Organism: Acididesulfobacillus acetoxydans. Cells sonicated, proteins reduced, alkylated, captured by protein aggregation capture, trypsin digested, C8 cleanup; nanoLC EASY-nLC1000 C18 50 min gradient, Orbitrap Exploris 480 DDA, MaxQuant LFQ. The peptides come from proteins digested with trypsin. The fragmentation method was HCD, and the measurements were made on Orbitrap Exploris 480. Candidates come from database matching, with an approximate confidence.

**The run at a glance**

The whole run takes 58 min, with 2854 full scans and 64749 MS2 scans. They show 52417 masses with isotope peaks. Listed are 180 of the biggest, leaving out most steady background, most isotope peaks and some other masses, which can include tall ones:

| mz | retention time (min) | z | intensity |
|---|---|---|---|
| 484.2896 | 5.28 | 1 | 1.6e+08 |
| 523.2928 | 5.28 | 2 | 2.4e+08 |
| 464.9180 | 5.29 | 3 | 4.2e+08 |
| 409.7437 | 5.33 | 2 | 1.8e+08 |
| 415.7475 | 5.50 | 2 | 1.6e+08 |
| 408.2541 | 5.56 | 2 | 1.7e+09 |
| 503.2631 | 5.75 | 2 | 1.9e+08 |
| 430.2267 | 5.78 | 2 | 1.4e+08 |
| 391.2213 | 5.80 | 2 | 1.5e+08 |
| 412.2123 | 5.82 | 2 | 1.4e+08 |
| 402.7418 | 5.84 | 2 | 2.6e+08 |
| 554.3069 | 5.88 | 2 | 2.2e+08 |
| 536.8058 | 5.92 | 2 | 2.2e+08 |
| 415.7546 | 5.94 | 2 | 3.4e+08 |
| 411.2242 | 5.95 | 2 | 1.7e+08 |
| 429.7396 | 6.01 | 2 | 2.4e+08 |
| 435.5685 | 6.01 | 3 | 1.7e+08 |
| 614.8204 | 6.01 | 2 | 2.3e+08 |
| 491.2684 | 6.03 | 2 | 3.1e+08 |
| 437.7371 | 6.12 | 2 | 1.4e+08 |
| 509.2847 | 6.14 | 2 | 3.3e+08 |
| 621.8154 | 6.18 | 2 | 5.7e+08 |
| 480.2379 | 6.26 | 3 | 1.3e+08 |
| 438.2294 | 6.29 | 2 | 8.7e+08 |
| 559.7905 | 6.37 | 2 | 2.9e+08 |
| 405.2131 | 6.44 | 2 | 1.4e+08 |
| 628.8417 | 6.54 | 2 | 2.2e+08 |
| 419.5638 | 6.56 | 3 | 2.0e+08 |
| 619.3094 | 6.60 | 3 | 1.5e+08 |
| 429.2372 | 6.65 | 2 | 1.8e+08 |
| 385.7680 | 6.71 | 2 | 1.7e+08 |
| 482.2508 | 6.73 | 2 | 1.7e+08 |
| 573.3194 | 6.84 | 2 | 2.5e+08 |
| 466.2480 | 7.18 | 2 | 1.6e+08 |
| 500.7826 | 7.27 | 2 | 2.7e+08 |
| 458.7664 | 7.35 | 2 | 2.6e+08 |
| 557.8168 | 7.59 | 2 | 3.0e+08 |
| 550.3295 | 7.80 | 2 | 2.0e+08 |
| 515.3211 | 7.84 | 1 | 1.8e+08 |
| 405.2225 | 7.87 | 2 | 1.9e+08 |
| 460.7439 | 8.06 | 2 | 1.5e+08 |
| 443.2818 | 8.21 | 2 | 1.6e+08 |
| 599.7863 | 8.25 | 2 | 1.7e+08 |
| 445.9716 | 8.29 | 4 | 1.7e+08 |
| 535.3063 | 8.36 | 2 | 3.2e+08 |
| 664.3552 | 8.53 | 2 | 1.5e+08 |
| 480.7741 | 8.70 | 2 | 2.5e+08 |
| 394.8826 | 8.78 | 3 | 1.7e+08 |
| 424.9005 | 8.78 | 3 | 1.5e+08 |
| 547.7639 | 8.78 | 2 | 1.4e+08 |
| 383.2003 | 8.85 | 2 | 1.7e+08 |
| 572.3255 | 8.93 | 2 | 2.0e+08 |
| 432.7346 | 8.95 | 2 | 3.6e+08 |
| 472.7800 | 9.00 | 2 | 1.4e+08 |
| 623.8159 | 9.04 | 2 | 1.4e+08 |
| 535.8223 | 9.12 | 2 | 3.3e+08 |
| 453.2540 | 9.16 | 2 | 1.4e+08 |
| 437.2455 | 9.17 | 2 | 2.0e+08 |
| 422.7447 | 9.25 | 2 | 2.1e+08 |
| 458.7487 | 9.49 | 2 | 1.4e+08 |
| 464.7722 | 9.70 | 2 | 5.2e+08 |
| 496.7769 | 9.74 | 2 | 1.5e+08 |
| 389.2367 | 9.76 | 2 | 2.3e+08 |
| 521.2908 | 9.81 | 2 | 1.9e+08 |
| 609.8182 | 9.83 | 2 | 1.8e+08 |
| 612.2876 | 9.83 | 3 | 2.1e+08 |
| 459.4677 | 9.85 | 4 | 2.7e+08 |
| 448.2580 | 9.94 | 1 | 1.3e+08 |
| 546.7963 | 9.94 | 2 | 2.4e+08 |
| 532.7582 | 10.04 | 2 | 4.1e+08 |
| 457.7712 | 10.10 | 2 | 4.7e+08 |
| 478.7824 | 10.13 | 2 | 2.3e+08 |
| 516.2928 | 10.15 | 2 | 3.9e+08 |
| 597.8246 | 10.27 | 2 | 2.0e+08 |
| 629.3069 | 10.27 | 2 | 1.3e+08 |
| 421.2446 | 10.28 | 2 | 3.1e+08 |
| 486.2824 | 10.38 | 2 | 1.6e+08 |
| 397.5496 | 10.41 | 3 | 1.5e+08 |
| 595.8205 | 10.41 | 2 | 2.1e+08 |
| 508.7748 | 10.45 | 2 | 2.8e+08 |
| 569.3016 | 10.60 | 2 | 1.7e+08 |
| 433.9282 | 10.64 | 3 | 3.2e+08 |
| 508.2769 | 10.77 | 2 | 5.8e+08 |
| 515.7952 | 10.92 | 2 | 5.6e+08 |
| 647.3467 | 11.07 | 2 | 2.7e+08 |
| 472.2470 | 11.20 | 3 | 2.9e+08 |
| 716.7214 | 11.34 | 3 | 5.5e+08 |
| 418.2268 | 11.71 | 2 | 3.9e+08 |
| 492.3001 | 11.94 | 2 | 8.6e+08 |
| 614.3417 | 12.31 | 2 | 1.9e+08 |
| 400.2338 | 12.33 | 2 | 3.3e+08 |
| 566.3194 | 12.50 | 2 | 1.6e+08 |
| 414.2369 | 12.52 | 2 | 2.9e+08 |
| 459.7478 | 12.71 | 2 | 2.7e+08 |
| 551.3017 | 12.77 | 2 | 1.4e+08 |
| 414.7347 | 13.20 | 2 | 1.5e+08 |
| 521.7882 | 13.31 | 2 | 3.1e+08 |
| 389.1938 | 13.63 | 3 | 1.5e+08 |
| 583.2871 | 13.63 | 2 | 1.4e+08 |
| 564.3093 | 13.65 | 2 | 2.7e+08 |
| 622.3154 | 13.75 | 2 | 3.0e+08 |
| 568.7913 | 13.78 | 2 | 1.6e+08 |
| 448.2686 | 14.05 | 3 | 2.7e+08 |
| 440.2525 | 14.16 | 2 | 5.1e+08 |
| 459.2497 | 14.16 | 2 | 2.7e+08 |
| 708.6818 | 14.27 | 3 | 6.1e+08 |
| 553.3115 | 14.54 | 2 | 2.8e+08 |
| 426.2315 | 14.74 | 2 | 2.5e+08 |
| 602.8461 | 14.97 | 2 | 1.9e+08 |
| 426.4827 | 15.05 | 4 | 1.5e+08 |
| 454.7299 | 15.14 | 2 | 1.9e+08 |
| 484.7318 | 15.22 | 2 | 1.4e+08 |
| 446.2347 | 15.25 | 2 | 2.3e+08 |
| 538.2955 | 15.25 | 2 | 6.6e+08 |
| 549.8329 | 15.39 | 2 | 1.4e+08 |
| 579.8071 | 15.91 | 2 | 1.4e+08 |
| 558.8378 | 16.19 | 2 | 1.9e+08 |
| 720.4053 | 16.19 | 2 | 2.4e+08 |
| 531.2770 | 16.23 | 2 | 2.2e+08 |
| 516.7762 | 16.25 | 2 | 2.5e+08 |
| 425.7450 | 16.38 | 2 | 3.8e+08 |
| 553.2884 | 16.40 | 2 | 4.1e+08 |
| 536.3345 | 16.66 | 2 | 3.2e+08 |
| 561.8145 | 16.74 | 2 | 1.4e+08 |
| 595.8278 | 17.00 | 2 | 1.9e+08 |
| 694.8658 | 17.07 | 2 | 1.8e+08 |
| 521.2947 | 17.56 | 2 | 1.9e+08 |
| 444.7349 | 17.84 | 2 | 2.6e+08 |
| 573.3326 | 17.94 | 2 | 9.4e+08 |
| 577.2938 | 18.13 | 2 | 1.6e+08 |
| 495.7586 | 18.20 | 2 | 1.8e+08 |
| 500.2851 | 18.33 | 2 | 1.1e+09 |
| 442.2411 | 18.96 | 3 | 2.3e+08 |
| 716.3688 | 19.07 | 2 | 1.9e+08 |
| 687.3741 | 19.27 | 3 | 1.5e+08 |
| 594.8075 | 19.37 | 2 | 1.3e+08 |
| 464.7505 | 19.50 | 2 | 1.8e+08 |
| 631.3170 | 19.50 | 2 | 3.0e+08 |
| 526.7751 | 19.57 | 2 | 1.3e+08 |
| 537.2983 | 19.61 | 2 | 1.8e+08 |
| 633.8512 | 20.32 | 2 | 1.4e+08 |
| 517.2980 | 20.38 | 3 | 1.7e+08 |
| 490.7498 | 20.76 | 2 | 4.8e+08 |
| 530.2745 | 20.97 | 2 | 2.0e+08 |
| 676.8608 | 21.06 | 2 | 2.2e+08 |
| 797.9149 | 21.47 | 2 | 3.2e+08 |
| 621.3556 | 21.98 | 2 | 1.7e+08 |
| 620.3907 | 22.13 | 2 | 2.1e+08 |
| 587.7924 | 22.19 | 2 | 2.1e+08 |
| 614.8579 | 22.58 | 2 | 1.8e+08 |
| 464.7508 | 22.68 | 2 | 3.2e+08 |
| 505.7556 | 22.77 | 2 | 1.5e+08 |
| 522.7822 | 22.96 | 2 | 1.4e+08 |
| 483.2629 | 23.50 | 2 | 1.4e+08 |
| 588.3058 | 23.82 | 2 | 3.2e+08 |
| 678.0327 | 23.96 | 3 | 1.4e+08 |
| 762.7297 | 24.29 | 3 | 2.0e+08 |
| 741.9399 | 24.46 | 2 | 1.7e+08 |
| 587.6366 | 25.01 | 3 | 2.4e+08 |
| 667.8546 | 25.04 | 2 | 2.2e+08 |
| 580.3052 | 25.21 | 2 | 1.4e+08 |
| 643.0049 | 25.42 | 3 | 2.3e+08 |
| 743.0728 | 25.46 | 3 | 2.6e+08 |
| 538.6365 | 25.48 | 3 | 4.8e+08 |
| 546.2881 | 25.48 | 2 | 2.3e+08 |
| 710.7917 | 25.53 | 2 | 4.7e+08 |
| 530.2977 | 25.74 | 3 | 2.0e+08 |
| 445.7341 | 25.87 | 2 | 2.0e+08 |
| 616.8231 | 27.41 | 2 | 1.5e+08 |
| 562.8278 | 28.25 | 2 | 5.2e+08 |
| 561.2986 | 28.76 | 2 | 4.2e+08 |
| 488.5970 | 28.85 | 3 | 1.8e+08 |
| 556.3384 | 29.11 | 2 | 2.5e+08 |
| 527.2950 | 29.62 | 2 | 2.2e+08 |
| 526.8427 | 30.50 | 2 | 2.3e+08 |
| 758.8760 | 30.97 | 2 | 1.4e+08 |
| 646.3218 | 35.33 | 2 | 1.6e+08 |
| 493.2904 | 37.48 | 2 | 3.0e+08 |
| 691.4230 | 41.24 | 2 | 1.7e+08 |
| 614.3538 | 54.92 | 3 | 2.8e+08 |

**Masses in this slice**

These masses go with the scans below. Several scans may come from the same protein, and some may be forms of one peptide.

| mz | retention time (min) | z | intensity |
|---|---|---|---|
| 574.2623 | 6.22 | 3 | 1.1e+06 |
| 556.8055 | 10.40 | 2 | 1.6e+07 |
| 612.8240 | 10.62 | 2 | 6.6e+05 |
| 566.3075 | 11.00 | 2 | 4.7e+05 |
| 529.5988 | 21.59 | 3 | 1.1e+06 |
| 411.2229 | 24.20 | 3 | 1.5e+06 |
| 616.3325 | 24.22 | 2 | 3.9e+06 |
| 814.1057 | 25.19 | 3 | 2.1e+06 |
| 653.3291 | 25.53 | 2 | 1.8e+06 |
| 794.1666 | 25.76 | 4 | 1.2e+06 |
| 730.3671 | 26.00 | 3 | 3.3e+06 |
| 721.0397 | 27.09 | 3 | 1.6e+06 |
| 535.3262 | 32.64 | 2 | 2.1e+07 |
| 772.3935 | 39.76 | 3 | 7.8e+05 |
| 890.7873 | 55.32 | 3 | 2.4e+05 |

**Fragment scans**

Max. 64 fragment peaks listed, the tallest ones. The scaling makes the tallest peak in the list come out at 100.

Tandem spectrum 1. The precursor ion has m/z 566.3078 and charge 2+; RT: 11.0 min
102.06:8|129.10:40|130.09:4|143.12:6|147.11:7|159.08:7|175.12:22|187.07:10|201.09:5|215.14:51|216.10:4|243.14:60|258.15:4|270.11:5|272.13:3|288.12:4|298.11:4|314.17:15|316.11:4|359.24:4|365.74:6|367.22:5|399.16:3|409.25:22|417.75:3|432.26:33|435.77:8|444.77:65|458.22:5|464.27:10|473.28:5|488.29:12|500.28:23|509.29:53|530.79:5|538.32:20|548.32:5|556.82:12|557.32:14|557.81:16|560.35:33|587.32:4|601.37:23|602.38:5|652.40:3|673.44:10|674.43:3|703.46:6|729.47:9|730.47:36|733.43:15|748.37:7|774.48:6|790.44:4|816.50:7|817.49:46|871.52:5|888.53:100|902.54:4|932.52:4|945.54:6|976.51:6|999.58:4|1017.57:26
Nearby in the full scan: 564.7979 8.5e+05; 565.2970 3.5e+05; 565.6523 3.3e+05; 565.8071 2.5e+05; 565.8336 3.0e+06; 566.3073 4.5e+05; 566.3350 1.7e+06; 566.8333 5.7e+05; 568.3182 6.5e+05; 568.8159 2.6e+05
Candidate: ADESKLEAIR
How sure: 0.90
Competing matches: none
Protein: Methionine biosynthesis MetW (DEACI_0197, A0A8S0WVG6)
Assignments: 102.06 (imm E); 159.08 (a2); 175.12 (y1); 187.07 (b2); 288.12 (a3); 298.11 (b3-H2O); 316.11 (b3); 359.24 (y3); 464.27 (y8-H2O^2); 473.28 (y8^2); 488.29 (y4); 530.79 (y9^2); 601.37 (y5); 729.47 (y6); 816.50 (y7); 945.54 (y8)
Probably co-isolated: IEASGLKGSLR, 2+, precursor 565.83. Ions: 243.14 (b2); 314.17 (b3); 432.26 (y4); 560.35 (y5); 673.44 (y6); 730.47 (y7); 817.49 (y8); 888.53 (y9); 1017.57 (y10)

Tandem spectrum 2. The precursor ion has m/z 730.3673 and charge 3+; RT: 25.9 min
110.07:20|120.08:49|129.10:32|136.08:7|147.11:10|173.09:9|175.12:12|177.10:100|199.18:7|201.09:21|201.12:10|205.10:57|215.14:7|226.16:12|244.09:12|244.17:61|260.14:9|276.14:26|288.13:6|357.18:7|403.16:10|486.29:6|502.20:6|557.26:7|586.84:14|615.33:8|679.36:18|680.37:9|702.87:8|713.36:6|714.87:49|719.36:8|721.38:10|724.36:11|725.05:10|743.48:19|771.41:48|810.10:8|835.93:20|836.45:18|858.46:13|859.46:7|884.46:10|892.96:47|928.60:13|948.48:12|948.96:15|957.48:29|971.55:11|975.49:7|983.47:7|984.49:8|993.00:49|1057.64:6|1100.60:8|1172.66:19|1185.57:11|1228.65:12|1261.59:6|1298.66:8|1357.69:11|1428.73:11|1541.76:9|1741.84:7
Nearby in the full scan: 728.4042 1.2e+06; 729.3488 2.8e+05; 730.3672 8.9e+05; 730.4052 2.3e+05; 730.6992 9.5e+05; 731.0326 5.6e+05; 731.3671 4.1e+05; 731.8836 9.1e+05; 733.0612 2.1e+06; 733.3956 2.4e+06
Candidate: GFAENELAEQELSERELPK
How sure: 0.99
Competing matches: none
Protein: Prokaryotic signal transducing protein (DEACI_2494, A0A8S0Y397)
Assignments: 120.08 (imm F); 129.10 (y1-H2O); 147.11 (y1); 173.09 (internal AE-CO); 177.10 (a2); 201.09 (internal AE); 201.12 (internal LS); 205.10 (b2); 226.16 (y2-H2O); 244.09 (internal EN); 244.17 (y2); 276.14 (b3); 357.18 (internal NEL); 486.29 (y4); 502.20 (b5-NH3); 679.36 (y11^2); 714.87 (y12^2); 724.36 (parent-H2O^3); 771.41 (y13^2); 835.93 (y14^2); 858.46 (y7); 884.46 (y15-NH3^2); 892.96 (y15^2); 948.48 (y16-H2O^2); 948.96 (y16-NH3^2); 957.48 (y16^2); 971.55 (y8); 984.49 (y17-NH3^2); 993.00 (y17^2); 1100.60 (y9); 1228.65 (y10); 1357.69 (y11); 1428.73 (y12)
Probably co-isolated: TWDEGKGITLALR, 2+, precursor 730.40. Ions: 175.12 (y1); 288.13 (b2); 403.16 (b3); 743.48 (y7); 1057.64 (y10); 1172.66 (y11)

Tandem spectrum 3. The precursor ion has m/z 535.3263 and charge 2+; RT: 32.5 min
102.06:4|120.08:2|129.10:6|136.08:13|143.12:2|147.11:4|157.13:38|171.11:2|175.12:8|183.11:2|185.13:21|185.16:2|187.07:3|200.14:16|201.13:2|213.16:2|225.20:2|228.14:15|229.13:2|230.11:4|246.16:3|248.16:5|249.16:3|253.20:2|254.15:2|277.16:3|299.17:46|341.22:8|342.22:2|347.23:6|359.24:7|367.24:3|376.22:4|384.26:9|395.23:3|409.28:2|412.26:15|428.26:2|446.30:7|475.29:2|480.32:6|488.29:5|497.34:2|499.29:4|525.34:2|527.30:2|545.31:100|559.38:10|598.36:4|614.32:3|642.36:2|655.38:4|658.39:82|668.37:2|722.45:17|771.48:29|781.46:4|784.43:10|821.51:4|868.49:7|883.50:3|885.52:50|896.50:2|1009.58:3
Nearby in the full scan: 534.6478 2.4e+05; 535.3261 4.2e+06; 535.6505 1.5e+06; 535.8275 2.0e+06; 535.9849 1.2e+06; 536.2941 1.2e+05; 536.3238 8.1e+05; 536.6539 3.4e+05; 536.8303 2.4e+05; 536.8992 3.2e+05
Candidate: ALNLLGELAR
How sure: 0.99
Competing matches: none
Protein: Methionine biosynthesis MetW (DEACI_0197, A0A8S0WVG6)
Assignments: 102.06 (imm E); 157.13 (a2); 175.12 (y1); 185.13 (b2); 187.07 (internal GE); 200.14 (internal LN-CO); 228.14 (internal LN); 246.16 (y2); 299.17 (b3); 341.22 (internal LNL); 342.22 (y3-NH3); 359.24 (y3); 384.26 (a4); 395.23 (b4-NH3); 412.26 (b4); 488.29 (y4); 525.34 (b5); 527.30 (y5-H2O); 545.31 (y5); 658.39 (y6); 771.48 (y7); 868.49 (y8-NH3); 885.52 (y8)
Probably co-isolated: GLKAEVGEVYLVVTK, 3+, precursor 535.65. Ions: 147.11 (y1); 171.11 (b2); 248.16 (y2); 347.23 (y3); 446.30 (y4); 499.29 (b5); 559.38 (y5); 598.36 (b6); 655.38 (b7); 722.45 (y6); 784.43 (b8); 821.51 (y7); 883.50 (b9)

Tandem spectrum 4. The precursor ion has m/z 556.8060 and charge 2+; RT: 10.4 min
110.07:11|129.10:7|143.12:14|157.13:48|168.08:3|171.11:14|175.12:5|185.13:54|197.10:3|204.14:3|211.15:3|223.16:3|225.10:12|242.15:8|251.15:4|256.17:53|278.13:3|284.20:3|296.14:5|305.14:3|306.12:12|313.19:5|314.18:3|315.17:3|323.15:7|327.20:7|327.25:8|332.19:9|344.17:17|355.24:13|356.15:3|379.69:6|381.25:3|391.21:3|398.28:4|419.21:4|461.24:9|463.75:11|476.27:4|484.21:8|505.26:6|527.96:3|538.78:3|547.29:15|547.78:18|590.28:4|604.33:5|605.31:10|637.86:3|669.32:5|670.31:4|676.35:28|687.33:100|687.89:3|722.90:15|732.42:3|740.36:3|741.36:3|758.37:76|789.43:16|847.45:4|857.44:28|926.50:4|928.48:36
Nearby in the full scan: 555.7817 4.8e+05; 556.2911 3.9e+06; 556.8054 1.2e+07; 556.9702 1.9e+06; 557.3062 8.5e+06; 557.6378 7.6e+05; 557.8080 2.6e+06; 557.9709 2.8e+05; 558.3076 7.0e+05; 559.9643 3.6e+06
Candidate: ALAVAPEEQGK
How sure: 0.99
Competing matches: none
Protein: GCN5-related N-acetyltransferase = DSM 18033 (DEACI_0344, A0A8S0W9B5)
Assignments: 129.10 (y1-H2O); 143.12 (internal AV-CO); 157.13 (a2); 171.11 (internal AV); 185.13 (b2); 204.14 (y2); 242.15 (internal AVA); 256.17 (b3); 284.20 (internal LAV); 314.18 (y3-H2O); 315.17 (y3-NH3); 332.19 (y3); 344.17 (y6^2); 355.24 (b4); 356.15 (internal PEE); 379.69 (y7^2); 461.24 (y4); 484.21 (internal PEEQ); 590.28 (y5); 669.32 (y6-H2O); 670.31 (y6-NH3); 687.33 (y6); 740.36 (y7-H2O); 758.37 (y7); 857.44 (y8); 928.48 (y9)
Probably co-isolated: SHAVDLAKDKVAMQR, 3+, precursor 556.97. Ions: 175.12 (y1); 225.10 (b2); 296.14 (b3); 505.26 (y4); 604.33 (y5); 732.42 (y6); 847.45 (y7)

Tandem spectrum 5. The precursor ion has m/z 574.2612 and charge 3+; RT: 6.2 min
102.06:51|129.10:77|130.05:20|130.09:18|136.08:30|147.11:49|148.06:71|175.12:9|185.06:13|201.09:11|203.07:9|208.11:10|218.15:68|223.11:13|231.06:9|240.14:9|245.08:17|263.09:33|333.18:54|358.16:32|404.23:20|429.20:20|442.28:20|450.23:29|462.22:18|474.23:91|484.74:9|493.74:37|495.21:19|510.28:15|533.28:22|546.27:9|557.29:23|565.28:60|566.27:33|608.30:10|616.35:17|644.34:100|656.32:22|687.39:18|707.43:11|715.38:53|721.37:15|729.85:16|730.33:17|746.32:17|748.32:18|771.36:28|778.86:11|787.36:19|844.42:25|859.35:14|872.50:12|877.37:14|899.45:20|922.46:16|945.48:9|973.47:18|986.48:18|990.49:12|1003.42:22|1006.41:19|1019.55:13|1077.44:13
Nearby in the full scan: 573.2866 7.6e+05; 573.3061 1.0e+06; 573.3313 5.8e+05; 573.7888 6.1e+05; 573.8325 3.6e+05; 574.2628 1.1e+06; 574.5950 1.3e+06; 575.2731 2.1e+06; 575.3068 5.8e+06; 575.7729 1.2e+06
Candidate: RTTDVAAEEKNGADDE
How sure: 0.99
Competing matches: none
Protein: GCN5-related N-acetyltransferase = DSM 18033 (DEACI_0344, A0A8S0W9B5)
Assignments: 102.06 (imm E); 130.05 (y1-H2O); 148.06 (y1); 245.08 (y2-H2O); 263.09 (y2); 474.23 (b4); 608.30 (b11^2); 616.35 (a6); 644.34 (b6); 715.38 (b7); 729.85 (b14^2); 748.32 (y7); 778.86 (b15-NH3^2); 787.36 (b15^2); 844.42 (b8); 859.35 (y8-H2O); 877.37 (y8); 973.47 (b9); 1006.41 (y9); 1077.44 (y10)

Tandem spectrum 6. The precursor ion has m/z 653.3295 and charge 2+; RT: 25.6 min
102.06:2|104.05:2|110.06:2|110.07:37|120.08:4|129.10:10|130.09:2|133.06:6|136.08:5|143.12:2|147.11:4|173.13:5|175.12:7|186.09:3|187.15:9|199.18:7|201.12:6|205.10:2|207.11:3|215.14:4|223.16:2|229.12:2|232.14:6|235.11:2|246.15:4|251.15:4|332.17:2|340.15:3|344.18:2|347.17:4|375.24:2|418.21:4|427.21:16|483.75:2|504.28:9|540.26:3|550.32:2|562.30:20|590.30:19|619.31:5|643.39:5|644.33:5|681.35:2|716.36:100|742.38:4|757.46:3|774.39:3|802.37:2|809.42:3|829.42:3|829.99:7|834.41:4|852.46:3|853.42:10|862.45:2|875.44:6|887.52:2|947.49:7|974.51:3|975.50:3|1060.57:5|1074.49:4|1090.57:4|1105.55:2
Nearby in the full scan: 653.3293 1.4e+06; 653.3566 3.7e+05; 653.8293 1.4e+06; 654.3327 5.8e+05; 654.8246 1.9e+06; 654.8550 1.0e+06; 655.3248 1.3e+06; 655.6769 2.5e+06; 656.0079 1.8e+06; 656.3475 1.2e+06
Candidate: [Gln->pyro-Glu]-QLDLHPDELSR
How sure: 0.99
Competing matches: none
Protein: Methionine biosynthesis MetW (DEACI_0197, A0A8S0WVG6)
Assignments: 102.06 (imm E); 110.07 (imm H); 173.13 (internal LS-CO); 175.12 (y1); 201.12 (internal LS); 207.11 (b2-H2O); 223.16 (internal LH-CO); 229.12 (internal LD); 251.15 (internal LH); 340.15 (b3); 344.18 (b6^2); 375.24 (y3); 418.21 (y7-H2O^2); 427.21 (y7^2); 483.75 (y8^2); 504.28 (y4); 562.30 (a5); 590.30 (b5); 619.31 (y5); 644.33 (parent-H2O^2); 716.36 (y6); 802.37 (b7); 853.42 (y7)

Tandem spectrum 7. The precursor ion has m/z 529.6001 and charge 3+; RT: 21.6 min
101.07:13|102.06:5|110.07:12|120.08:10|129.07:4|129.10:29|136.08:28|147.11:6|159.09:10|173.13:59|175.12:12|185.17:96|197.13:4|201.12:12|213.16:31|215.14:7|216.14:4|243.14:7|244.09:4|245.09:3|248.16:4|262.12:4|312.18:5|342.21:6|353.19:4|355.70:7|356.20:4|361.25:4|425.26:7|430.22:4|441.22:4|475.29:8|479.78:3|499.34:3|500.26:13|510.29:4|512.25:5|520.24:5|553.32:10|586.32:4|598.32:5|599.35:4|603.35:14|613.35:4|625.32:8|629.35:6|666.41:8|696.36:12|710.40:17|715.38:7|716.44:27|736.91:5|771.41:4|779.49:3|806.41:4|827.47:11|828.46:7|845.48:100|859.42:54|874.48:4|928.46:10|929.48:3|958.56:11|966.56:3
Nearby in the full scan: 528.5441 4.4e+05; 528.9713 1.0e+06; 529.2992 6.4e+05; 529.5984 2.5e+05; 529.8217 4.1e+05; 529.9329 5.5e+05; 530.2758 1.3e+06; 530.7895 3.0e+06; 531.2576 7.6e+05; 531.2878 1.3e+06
Candidate: WNVNAEYPITSHR
How sure: 0.90
Competing matches: none
Protein: Methionine biosynthesis MetW (DEACI_0197, A0A8S0WVG6)
Assignments: 102.06 (imm E); 110.07 (imm H); 136.08 (imm Y); 159.09 (imm W); 175.12 (y1); 312.18 (y2); 355.70 (y6^2); 500.26 (y4); 613.35 (y5); 710.40 (y6)
Probably co-isolated: VIEIQNLTK, 2+, precursor 529.32. Ions: 147.11 (y1); 213.16 (b2); 248.16 (y2); 342.21 (b3); 361.25 (y3); 475.29 (y4); 603.35 (y5); 716.44 (y6); 845.48 (y7); 958.56 (y8)

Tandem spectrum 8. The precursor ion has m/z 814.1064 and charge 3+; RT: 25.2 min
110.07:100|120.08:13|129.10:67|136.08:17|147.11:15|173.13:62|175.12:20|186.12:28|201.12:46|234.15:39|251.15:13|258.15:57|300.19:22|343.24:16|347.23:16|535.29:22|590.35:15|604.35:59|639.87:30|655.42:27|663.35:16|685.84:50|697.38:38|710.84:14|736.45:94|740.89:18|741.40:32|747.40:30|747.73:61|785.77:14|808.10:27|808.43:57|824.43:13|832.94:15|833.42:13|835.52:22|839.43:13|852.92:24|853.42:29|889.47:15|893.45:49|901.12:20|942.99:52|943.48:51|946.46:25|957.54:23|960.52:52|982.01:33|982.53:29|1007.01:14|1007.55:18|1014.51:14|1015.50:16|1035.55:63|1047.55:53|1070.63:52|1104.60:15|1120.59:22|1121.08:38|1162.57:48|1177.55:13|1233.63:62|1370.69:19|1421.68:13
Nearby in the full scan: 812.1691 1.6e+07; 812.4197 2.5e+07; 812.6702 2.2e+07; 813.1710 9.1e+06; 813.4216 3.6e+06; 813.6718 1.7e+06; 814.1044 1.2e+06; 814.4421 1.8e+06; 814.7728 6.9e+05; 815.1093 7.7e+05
Candidate: SLGLGKVGSSAIHADSPSIQGMISK
How sure: 0.99
Competing matches: none
Protein: Large ribosomal subunit protein uL30 (rpmD, A0A8S0W6U8)
Assignments: 110.07 (imm H); 129.10 (y1-H2O); 147.11 (y1); 173.13 (a2); 186.12 (internal GK); 201.12 (b2); 234.15 (y2); 251.15 (internal IH); 258.15 (b3); 347.23 (y3); 535.29 (y5); 604.35 (b13^2); 639.87 (b14^2); 655.42 (b7); 663.35 (y6); 685.84 (y13^2); 697.38 (b15^2); 740.89 (b16^2); 741.40 (b16^2 M+1); 808.10 (parent-H2O^3); 808.43 (parent-NH3^3); 824.43 (b18-NH3^2); 832.94 (b18^2); 889.47 (b19^2); 893.45 (y18^2); 942.99 (y19^2); 943.48 (y9-NH3); 957.54 (b11); 960.52 (y9); 982.01 (b21^2); 1007.01 (y20^2); 1035.55 (y21^2); 1047.55 (y10); 1070.63 (b12); 1120.59 (y23^2); 1162.57 (y11); 1233.63 (y12); 1370.69 (y13)

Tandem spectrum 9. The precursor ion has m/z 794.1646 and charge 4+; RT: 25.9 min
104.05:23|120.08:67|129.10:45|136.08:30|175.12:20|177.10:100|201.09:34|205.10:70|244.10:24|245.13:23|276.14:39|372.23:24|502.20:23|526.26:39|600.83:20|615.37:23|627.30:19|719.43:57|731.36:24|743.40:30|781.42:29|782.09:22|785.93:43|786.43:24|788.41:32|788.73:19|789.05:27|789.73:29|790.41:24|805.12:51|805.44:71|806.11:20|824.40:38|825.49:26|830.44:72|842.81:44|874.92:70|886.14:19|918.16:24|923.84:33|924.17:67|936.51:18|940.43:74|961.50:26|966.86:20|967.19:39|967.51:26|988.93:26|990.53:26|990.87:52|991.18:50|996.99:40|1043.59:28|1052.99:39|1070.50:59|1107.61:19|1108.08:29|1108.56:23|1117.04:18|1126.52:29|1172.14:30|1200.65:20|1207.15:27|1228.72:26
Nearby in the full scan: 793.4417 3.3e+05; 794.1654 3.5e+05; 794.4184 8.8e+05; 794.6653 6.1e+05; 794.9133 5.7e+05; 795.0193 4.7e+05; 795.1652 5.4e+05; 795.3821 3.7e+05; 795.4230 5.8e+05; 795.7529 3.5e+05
Compared with scan 2, the neutral mass is about 984.55 Da heavier. Recurring here: that scan's b2 and b3. Moved by the same mass, divided by the ion's charge: scan 2's y2 to 1228.72 (y12 here), y12^2 to 1207.15 (y22^2 here).
Candidate: GFAENELAEQELSERELPKNGLPLHGPAK
How sure: 0.90
Competing matches: none
Protein: Prokaryotic signal transducing protein (DEACI_2494, A0A8S0Y397)
Assignments: 120.08 (imm F); 129.10 (y1-H2O); 177.10 (a2); 205.10 (b2); 276.14 (b3); 372.23 (y4); 502.20 (b5-NH3); 719.43 (y7); 781.42 (y21^3); 805.12 (y22^3); 842.81 (y23^3); 923.84 (y25^3); 966.86 (y26^3); 967.19 (y26^3 M+1); 990.53 (y27^3); 1207.15 (y22^2); 1228.72 (y12)

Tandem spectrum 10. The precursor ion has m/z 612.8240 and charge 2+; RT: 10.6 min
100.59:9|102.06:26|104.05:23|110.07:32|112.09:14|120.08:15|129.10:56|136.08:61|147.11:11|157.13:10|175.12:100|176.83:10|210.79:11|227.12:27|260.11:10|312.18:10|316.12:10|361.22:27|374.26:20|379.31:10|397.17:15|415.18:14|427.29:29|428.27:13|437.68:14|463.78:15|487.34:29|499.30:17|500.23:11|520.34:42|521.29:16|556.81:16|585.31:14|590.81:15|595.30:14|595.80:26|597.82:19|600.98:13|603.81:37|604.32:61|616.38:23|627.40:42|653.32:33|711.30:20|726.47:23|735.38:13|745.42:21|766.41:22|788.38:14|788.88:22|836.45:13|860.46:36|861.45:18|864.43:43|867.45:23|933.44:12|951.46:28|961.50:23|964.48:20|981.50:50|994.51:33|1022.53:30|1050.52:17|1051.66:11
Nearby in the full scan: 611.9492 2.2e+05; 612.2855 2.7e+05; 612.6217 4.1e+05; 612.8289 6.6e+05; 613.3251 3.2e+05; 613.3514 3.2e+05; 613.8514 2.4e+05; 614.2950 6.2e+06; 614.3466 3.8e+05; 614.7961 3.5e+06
Candidate: SRNTLYESVR
How sure: 0.99
Competing matches: none
Protein: GCN5-related N-acetyltransferase = DSM 18033 (DEACI_0344, A0A8S0W9B5)
Assignments: 102.06 (imm E); 112.09 (imm R-NH3); 136.08 (imm Y); 175.12 (y1); 227.12 (b2-NH3); 361.22 (y3); 603.81 (parent-H2O^2); 604.32 (parent-NH3^2); 653.32 (y5); 735.38 (b6); 766.41 (y6); 864.43 (b7); 867.45 (y7); 933.44 (b8-H2O); 951.46 (b8); 964.48 (y8-NH3); 981.50 (y8); 1022.53 (a9); 1050.52 (b9)
Probably co-isolated: MQHEANYTDEELAKR, 3+, precursor 612.29. Ions: 260.11 (b2); 397.17 (b3); 487.34 (y4); 616.38 (y5); 745.42 (y6); 961.50 (y8)

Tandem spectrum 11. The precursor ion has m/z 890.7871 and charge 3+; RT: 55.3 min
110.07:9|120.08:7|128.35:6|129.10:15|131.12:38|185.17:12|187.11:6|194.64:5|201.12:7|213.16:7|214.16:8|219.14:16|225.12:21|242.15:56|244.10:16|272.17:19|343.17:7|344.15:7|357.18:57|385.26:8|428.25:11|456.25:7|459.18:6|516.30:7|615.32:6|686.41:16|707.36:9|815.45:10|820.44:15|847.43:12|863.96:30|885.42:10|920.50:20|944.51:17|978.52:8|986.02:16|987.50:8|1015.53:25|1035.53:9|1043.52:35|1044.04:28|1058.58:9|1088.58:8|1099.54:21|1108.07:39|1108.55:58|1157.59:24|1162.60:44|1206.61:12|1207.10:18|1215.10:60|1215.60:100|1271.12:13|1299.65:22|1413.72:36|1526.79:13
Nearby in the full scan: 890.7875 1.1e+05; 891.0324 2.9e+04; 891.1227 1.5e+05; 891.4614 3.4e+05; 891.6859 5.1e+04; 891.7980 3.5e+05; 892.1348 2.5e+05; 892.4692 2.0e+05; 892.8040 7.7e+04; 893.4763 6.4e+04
Candidate: LQDVEDMLSLINHFAEEGLMLPR
How sure: 0.99
Competing matches: none
Protein: GCN5-related N-acetyltransferase = DSM 18033 (DEACI_0344, A0A8S0W9B5)
Assignments: 110.07 (imm H); 120.08 (imm F); 201.12 (internal LS); 214.16 (a2); 225.12 (b2-NH3); 242.15 (b2); 244.10 (internal QD); 272.17 (y2); 343.17 (internal QDV); 344.15 (internal DVE); 357.18 (b3); 385.26 (y3); 428.25 (a4); 456.25 (b4); 516.30 (y4); 686.41 (y6); 707.36 (y12^2); 815.45 (y7); 820.44 (y14^2); 863.96 (y15^2); 920.50 (y16^2); 986.02 (y17^2); 1015.53 (y9); 1043.52 (y18^2); 1099.54 (y19-NH3^2); 1108.07 (y19^2); 1157.59 (y20^2); 1162.60 (y10); 1215.10 (y21^2); 1215.60 (y21^2 M+1); 1299.65 (y11); 1413.72 (y12); 1526.79 (y13)

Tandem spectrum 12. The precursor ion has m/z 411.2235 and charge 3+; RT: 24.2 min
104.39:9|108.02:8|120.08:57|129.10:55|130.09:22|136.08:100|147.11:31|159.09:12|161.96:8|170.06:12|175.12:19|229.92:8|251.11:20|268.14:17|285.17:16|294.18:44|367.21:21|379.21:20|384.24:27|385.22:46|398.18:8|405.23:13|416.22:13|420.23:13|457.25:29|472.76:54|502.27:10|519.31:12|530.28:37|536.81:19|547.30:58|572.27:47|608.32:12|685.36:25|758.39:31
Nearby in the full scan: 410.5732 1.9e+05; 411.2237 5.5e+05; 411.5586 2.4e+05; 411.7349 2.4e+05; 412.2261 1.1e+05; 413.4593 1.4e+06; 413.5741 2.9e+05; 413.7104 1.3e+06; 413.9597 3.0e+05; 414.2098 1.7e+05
Candidate: QRVYLDYFK
How sure: 0.99
Competing matches: none
Protein: Methionine biosynthesis MetW (DEACI_0197, A0A8S0WVG6)
Assignments: 120.08 (imm F); 129.10 (y1-H2O); 130.09 (y1-NH3); 136.08 (imm Y); 147.11 (y1); 268.14 (b2-NH3); 285.17 (b2); 294.18 (y2); 367.21 (b3-NH3); 379.21 (b6-H2O^2); 384.24 (b3); 457.25 (y3); 519.31 (a4); 530.28 (b4-NH3); 547.30 (b4); 572.27 (y4); 685.36 (y5); 758.39 (b6-NH3)

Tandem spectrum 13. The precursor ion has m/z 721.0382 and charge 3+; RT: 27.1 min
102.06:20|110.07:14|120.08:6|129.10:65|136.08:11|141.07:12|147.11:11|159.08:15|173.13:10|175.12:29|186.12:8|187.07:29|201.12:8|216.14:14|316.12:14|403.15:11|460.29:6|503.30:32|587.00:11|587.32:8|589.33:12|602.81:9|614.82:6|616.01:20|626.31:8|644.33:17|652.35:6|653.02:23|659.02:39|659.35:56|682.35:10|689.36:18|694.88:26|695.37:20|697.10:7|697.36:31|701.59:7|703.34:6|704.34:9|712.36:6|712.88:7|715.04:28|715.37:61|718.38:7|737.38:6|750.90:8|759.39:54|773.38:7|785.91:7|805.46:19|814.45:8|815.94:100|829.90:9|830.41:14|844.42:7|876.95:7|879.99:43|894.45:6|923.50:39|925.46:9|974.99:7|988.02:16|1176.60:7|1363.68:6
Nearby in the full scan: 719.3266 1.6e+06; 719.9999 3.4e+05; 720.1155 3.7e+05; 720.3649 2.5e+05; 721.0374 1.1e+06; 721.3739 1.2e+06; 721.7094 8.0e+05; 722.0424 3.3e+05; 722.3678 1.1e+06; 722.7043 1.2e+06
Against scan 1, this peptide measures about 1029.49 Da heavier. Recurring here: scan 1's b2, b3 and y1. Shifted by that mass, divided by the ion's charge: that scan's y8^2 to 988.02 (y17^2 here).
Candidate: ADESKLEAIRDMLADKAER
How sure: 0.99
Competing matches: none
Protein: Methionine biosynthesis MetW (DEACI_0197, A0A8S0WVG6)
Assignments: 102.06 (imm E); 159.08 (a2); 175.12 (y1); 187.07 (b2); 216.14 (internal SK); 316.12 (b3); 403.15 (b4); 503.30 (y4); 602.81 (y10^2); 614.82 (b11^2); 616.01 (y16^3); 626.31 (b6-H2O); 644.33 (b6); 659.02 (y17^3); 659.35 (y11^2); 689.36 (y6); 694.88 (y12^2); 697.36 (y18^3); 715.04 (parent-H2O^3); 715.37 (parent-NH3^3); 759.39 (y13^2); 773.38 (b7); 815.94 (y14^2); 829.90 (b15^2); 844.42 (b8); 879.99 (y15^2); 923.50 (y16^2); 988.02 (y17^2)

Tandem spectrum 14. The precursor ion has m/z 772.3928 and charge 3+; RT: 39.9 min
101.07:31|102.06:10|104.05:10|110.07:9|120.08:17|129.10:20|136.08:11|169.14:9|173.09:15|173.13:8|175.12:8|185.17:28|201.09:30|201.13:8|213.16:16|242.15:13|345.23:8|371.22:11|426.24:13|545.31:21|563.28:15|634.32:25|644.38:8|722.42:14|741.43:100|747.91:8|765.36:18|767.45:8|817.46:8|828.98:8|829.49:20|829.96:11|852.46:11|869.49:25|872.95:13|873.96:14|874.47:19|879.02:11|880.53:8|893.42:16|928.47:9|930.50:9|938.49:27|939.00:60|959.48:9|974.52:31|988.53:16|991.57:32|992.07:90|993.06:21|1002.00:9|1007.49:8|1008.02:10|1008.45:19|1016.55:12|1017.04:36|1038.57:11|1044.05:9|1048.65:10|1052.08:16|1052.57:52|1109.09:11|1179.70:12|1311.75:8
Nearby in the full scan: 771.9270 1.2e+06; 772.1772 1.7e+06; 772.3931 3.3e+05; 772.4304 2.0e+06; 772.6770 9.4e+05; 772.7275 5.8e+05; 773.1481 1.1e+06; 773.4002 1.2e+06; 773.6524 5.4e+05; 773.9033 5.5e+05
Candidate: AEIEQSYGEEMAEYLALLKK
How sure: 0.90
Competing matches: none
Protein: precorrin-2 dehydrogenase (DEACI_2415, A0A8S0XXH9)
Assignments: 101.07 (imm Q); 102.06 (imm E); 104.05 (imm M); 129.10 (y1-H2O); 136.08 (imm Y); 173.09 (a2); 201.09 (b2); 747.91 (y13^2); 872.95 (y15^2); 928.47 (y16-NH3^2); 1048.65 (y9); 1179.70 (y10)
Probably co-isolated: IVVAYDKTGKPITTHDLEVDGAMAAWMR, 4+, precursor 772.90. Ions: 175.12 (y1); 213.16 (b2); 634.32 (y5); 765.36 (y6); 893.42 (y8); 1008.45 (y9)

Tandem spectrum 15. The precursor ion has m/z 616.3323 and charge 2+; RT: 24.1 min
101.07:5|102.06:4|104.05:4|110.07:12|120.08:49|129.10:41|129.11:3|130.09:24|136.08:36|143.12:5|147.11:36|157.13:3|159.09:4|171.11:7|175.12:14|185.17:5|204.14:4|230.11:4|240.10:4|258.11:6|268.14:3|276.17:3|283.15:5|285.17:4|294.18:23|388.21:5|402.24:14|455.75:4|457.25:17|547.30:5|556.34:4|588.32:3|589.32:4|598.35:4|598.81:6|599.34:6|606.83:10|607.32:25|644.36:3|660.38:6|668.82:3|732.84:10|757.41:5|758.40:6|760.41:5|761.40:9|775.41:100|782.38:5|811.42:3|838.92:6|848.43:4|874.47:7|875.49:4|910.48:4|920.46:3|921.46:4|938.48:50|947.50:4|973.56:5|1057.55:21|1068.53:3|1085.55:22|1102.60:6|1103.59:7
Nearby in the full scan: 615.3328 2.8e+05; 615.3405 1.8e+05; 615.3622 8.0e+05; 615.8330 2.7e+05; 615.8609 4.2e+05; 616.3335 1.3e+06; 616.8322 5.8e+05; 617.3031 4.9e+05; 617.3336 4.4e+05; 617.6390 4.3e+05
The same neutral mass as scan 12, at another charge and at about the same time. Recurring here: that scan's b2, b4, y1, y2 and y3.
Candidate: QRVYLDYFK
How sure: 0.99
Competing matches: none
Protein: Methionine biosynthesis MetW (DEACI_0197, A0A8S0WVG6)
Assignments: 101.07 (a1); 120.08 (imm F); 129.10 (y1-H2O); 129.11 (imm R); 130.09 (y1-NH3); 136.08 (imm Y); 147.11 (y1); 268.14 (b2-NH3); 276.17 (y2-H2O); 285.17 (b2); 294.18 (y2); 388.21 (b6^2); 457.25 (y3); 547.30 (b4); 607.32 (parent-H2O^2); 660.38 (b5); 757.41 (b6-H2O); 775.41 (b6); 848.43 (y6); 910.48 (a7); 920.46 (b7-H2O); 921.46 (b7-NH3); 938.48 (b7); 947.50 (y7); 1057.55 (a8); 1085.55 (b8); 1103.59 (y8)

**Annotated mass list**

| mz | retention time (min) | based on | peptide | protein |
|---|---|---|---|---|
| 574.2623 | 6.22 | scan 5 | RTTDVAAEEKNGADDE | GCN5-related N-acetyltransferase = DSM 18033 (A0A8S0W9B5) |
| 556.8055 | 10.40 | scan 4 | ALAVAPEEQGK | GCN5-related N-acetyltransferase = DSM 18033 (A0A8S0W9B5) |
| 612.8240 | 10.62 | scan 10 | SRNTLYESVR | GCN5-related N-acetyltransferase = DSM 18033 (A0A8S0W9B5) |
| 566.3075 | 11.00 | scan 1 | ADESKLEAIR | Methionine biosynthesis MetW (A0A8S0WVG6) |
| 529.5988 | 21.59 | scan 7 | WNVNAEYPITSHR | Methionine biosynthesis MetW (A0A8S0WVG6) |
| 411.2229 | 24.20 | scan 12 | QRVYLDYFK | Methionine biosynthesis MetW (A0A8S0WVG6) |
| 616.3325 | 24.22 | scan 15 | QRVYLDYFK | Methionine biosynthesis MetW (A0A8S0WVG6) |
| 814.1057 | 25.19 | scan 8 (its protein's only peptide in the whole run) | SLGLGKVGSSAIHADSPSIQGMISK | rpmD (rests on one peptide) |
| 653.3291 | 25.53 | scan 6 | [Gln->pyro-Glu]-QLDLHPDELSR | Methionine biosynthesis MetW (A0A8S0WVG6) |
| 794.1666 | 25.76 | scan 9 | GFAENELAEQELSERELPKNGLPLHGPAK | Prokaryotic signal transducing protein (A0A8S0Y397) |
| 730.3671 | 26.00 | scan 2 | GFAENELAEQELSERELPK | Prokaryotic signal transducing protein (A0A8S0Y397) |
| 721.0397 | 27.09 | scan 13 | ADESKLEAIRDMLADKAER | Methionine biosynthesis MetW (A0A8S0WVG6) |
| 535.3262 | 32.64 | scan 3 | ALNLLGELAR | Methionine biosynthesis MetW (A0A8S0WVG6) |
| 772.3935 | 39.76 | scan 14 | AEIEQSYGEEMAEYLALLKK | precorrin-2 dehydrogenase (A0A8S0XXH9) |
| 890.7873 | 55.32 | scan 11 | LQDVEDMLSLINHFAEEGLMLPR | GCN5-related N-acetyltransferase = DSM 18033 (A0A8S0W9B5) |

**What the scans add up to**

- Scans 1, 3, 6, 7, 12, 13 and 15: 6 peptides of Methionine biosynthesis MetW (DEACI_0197, A0A8S0WVG6). These scans cover residues 60-72, 111-120, 200-218, 312-320 and 463-473 of its 518 residues.
- Scans 2 and 9: 2 peptides of Prokaryotic signal transducing protein (DEACI_2494, A0A8S0Y397). These scans cover residues 131-159 of its 209 residues.
- Scans 4, 5, 10 and 11: 4 peptides of GCN5-related N-acetyltransferase = DSM 18033 (DEACI_0344, A0A8S0W9B5). These scans cover residues 8-40, 69-79 and 160-175 of its 175 residues.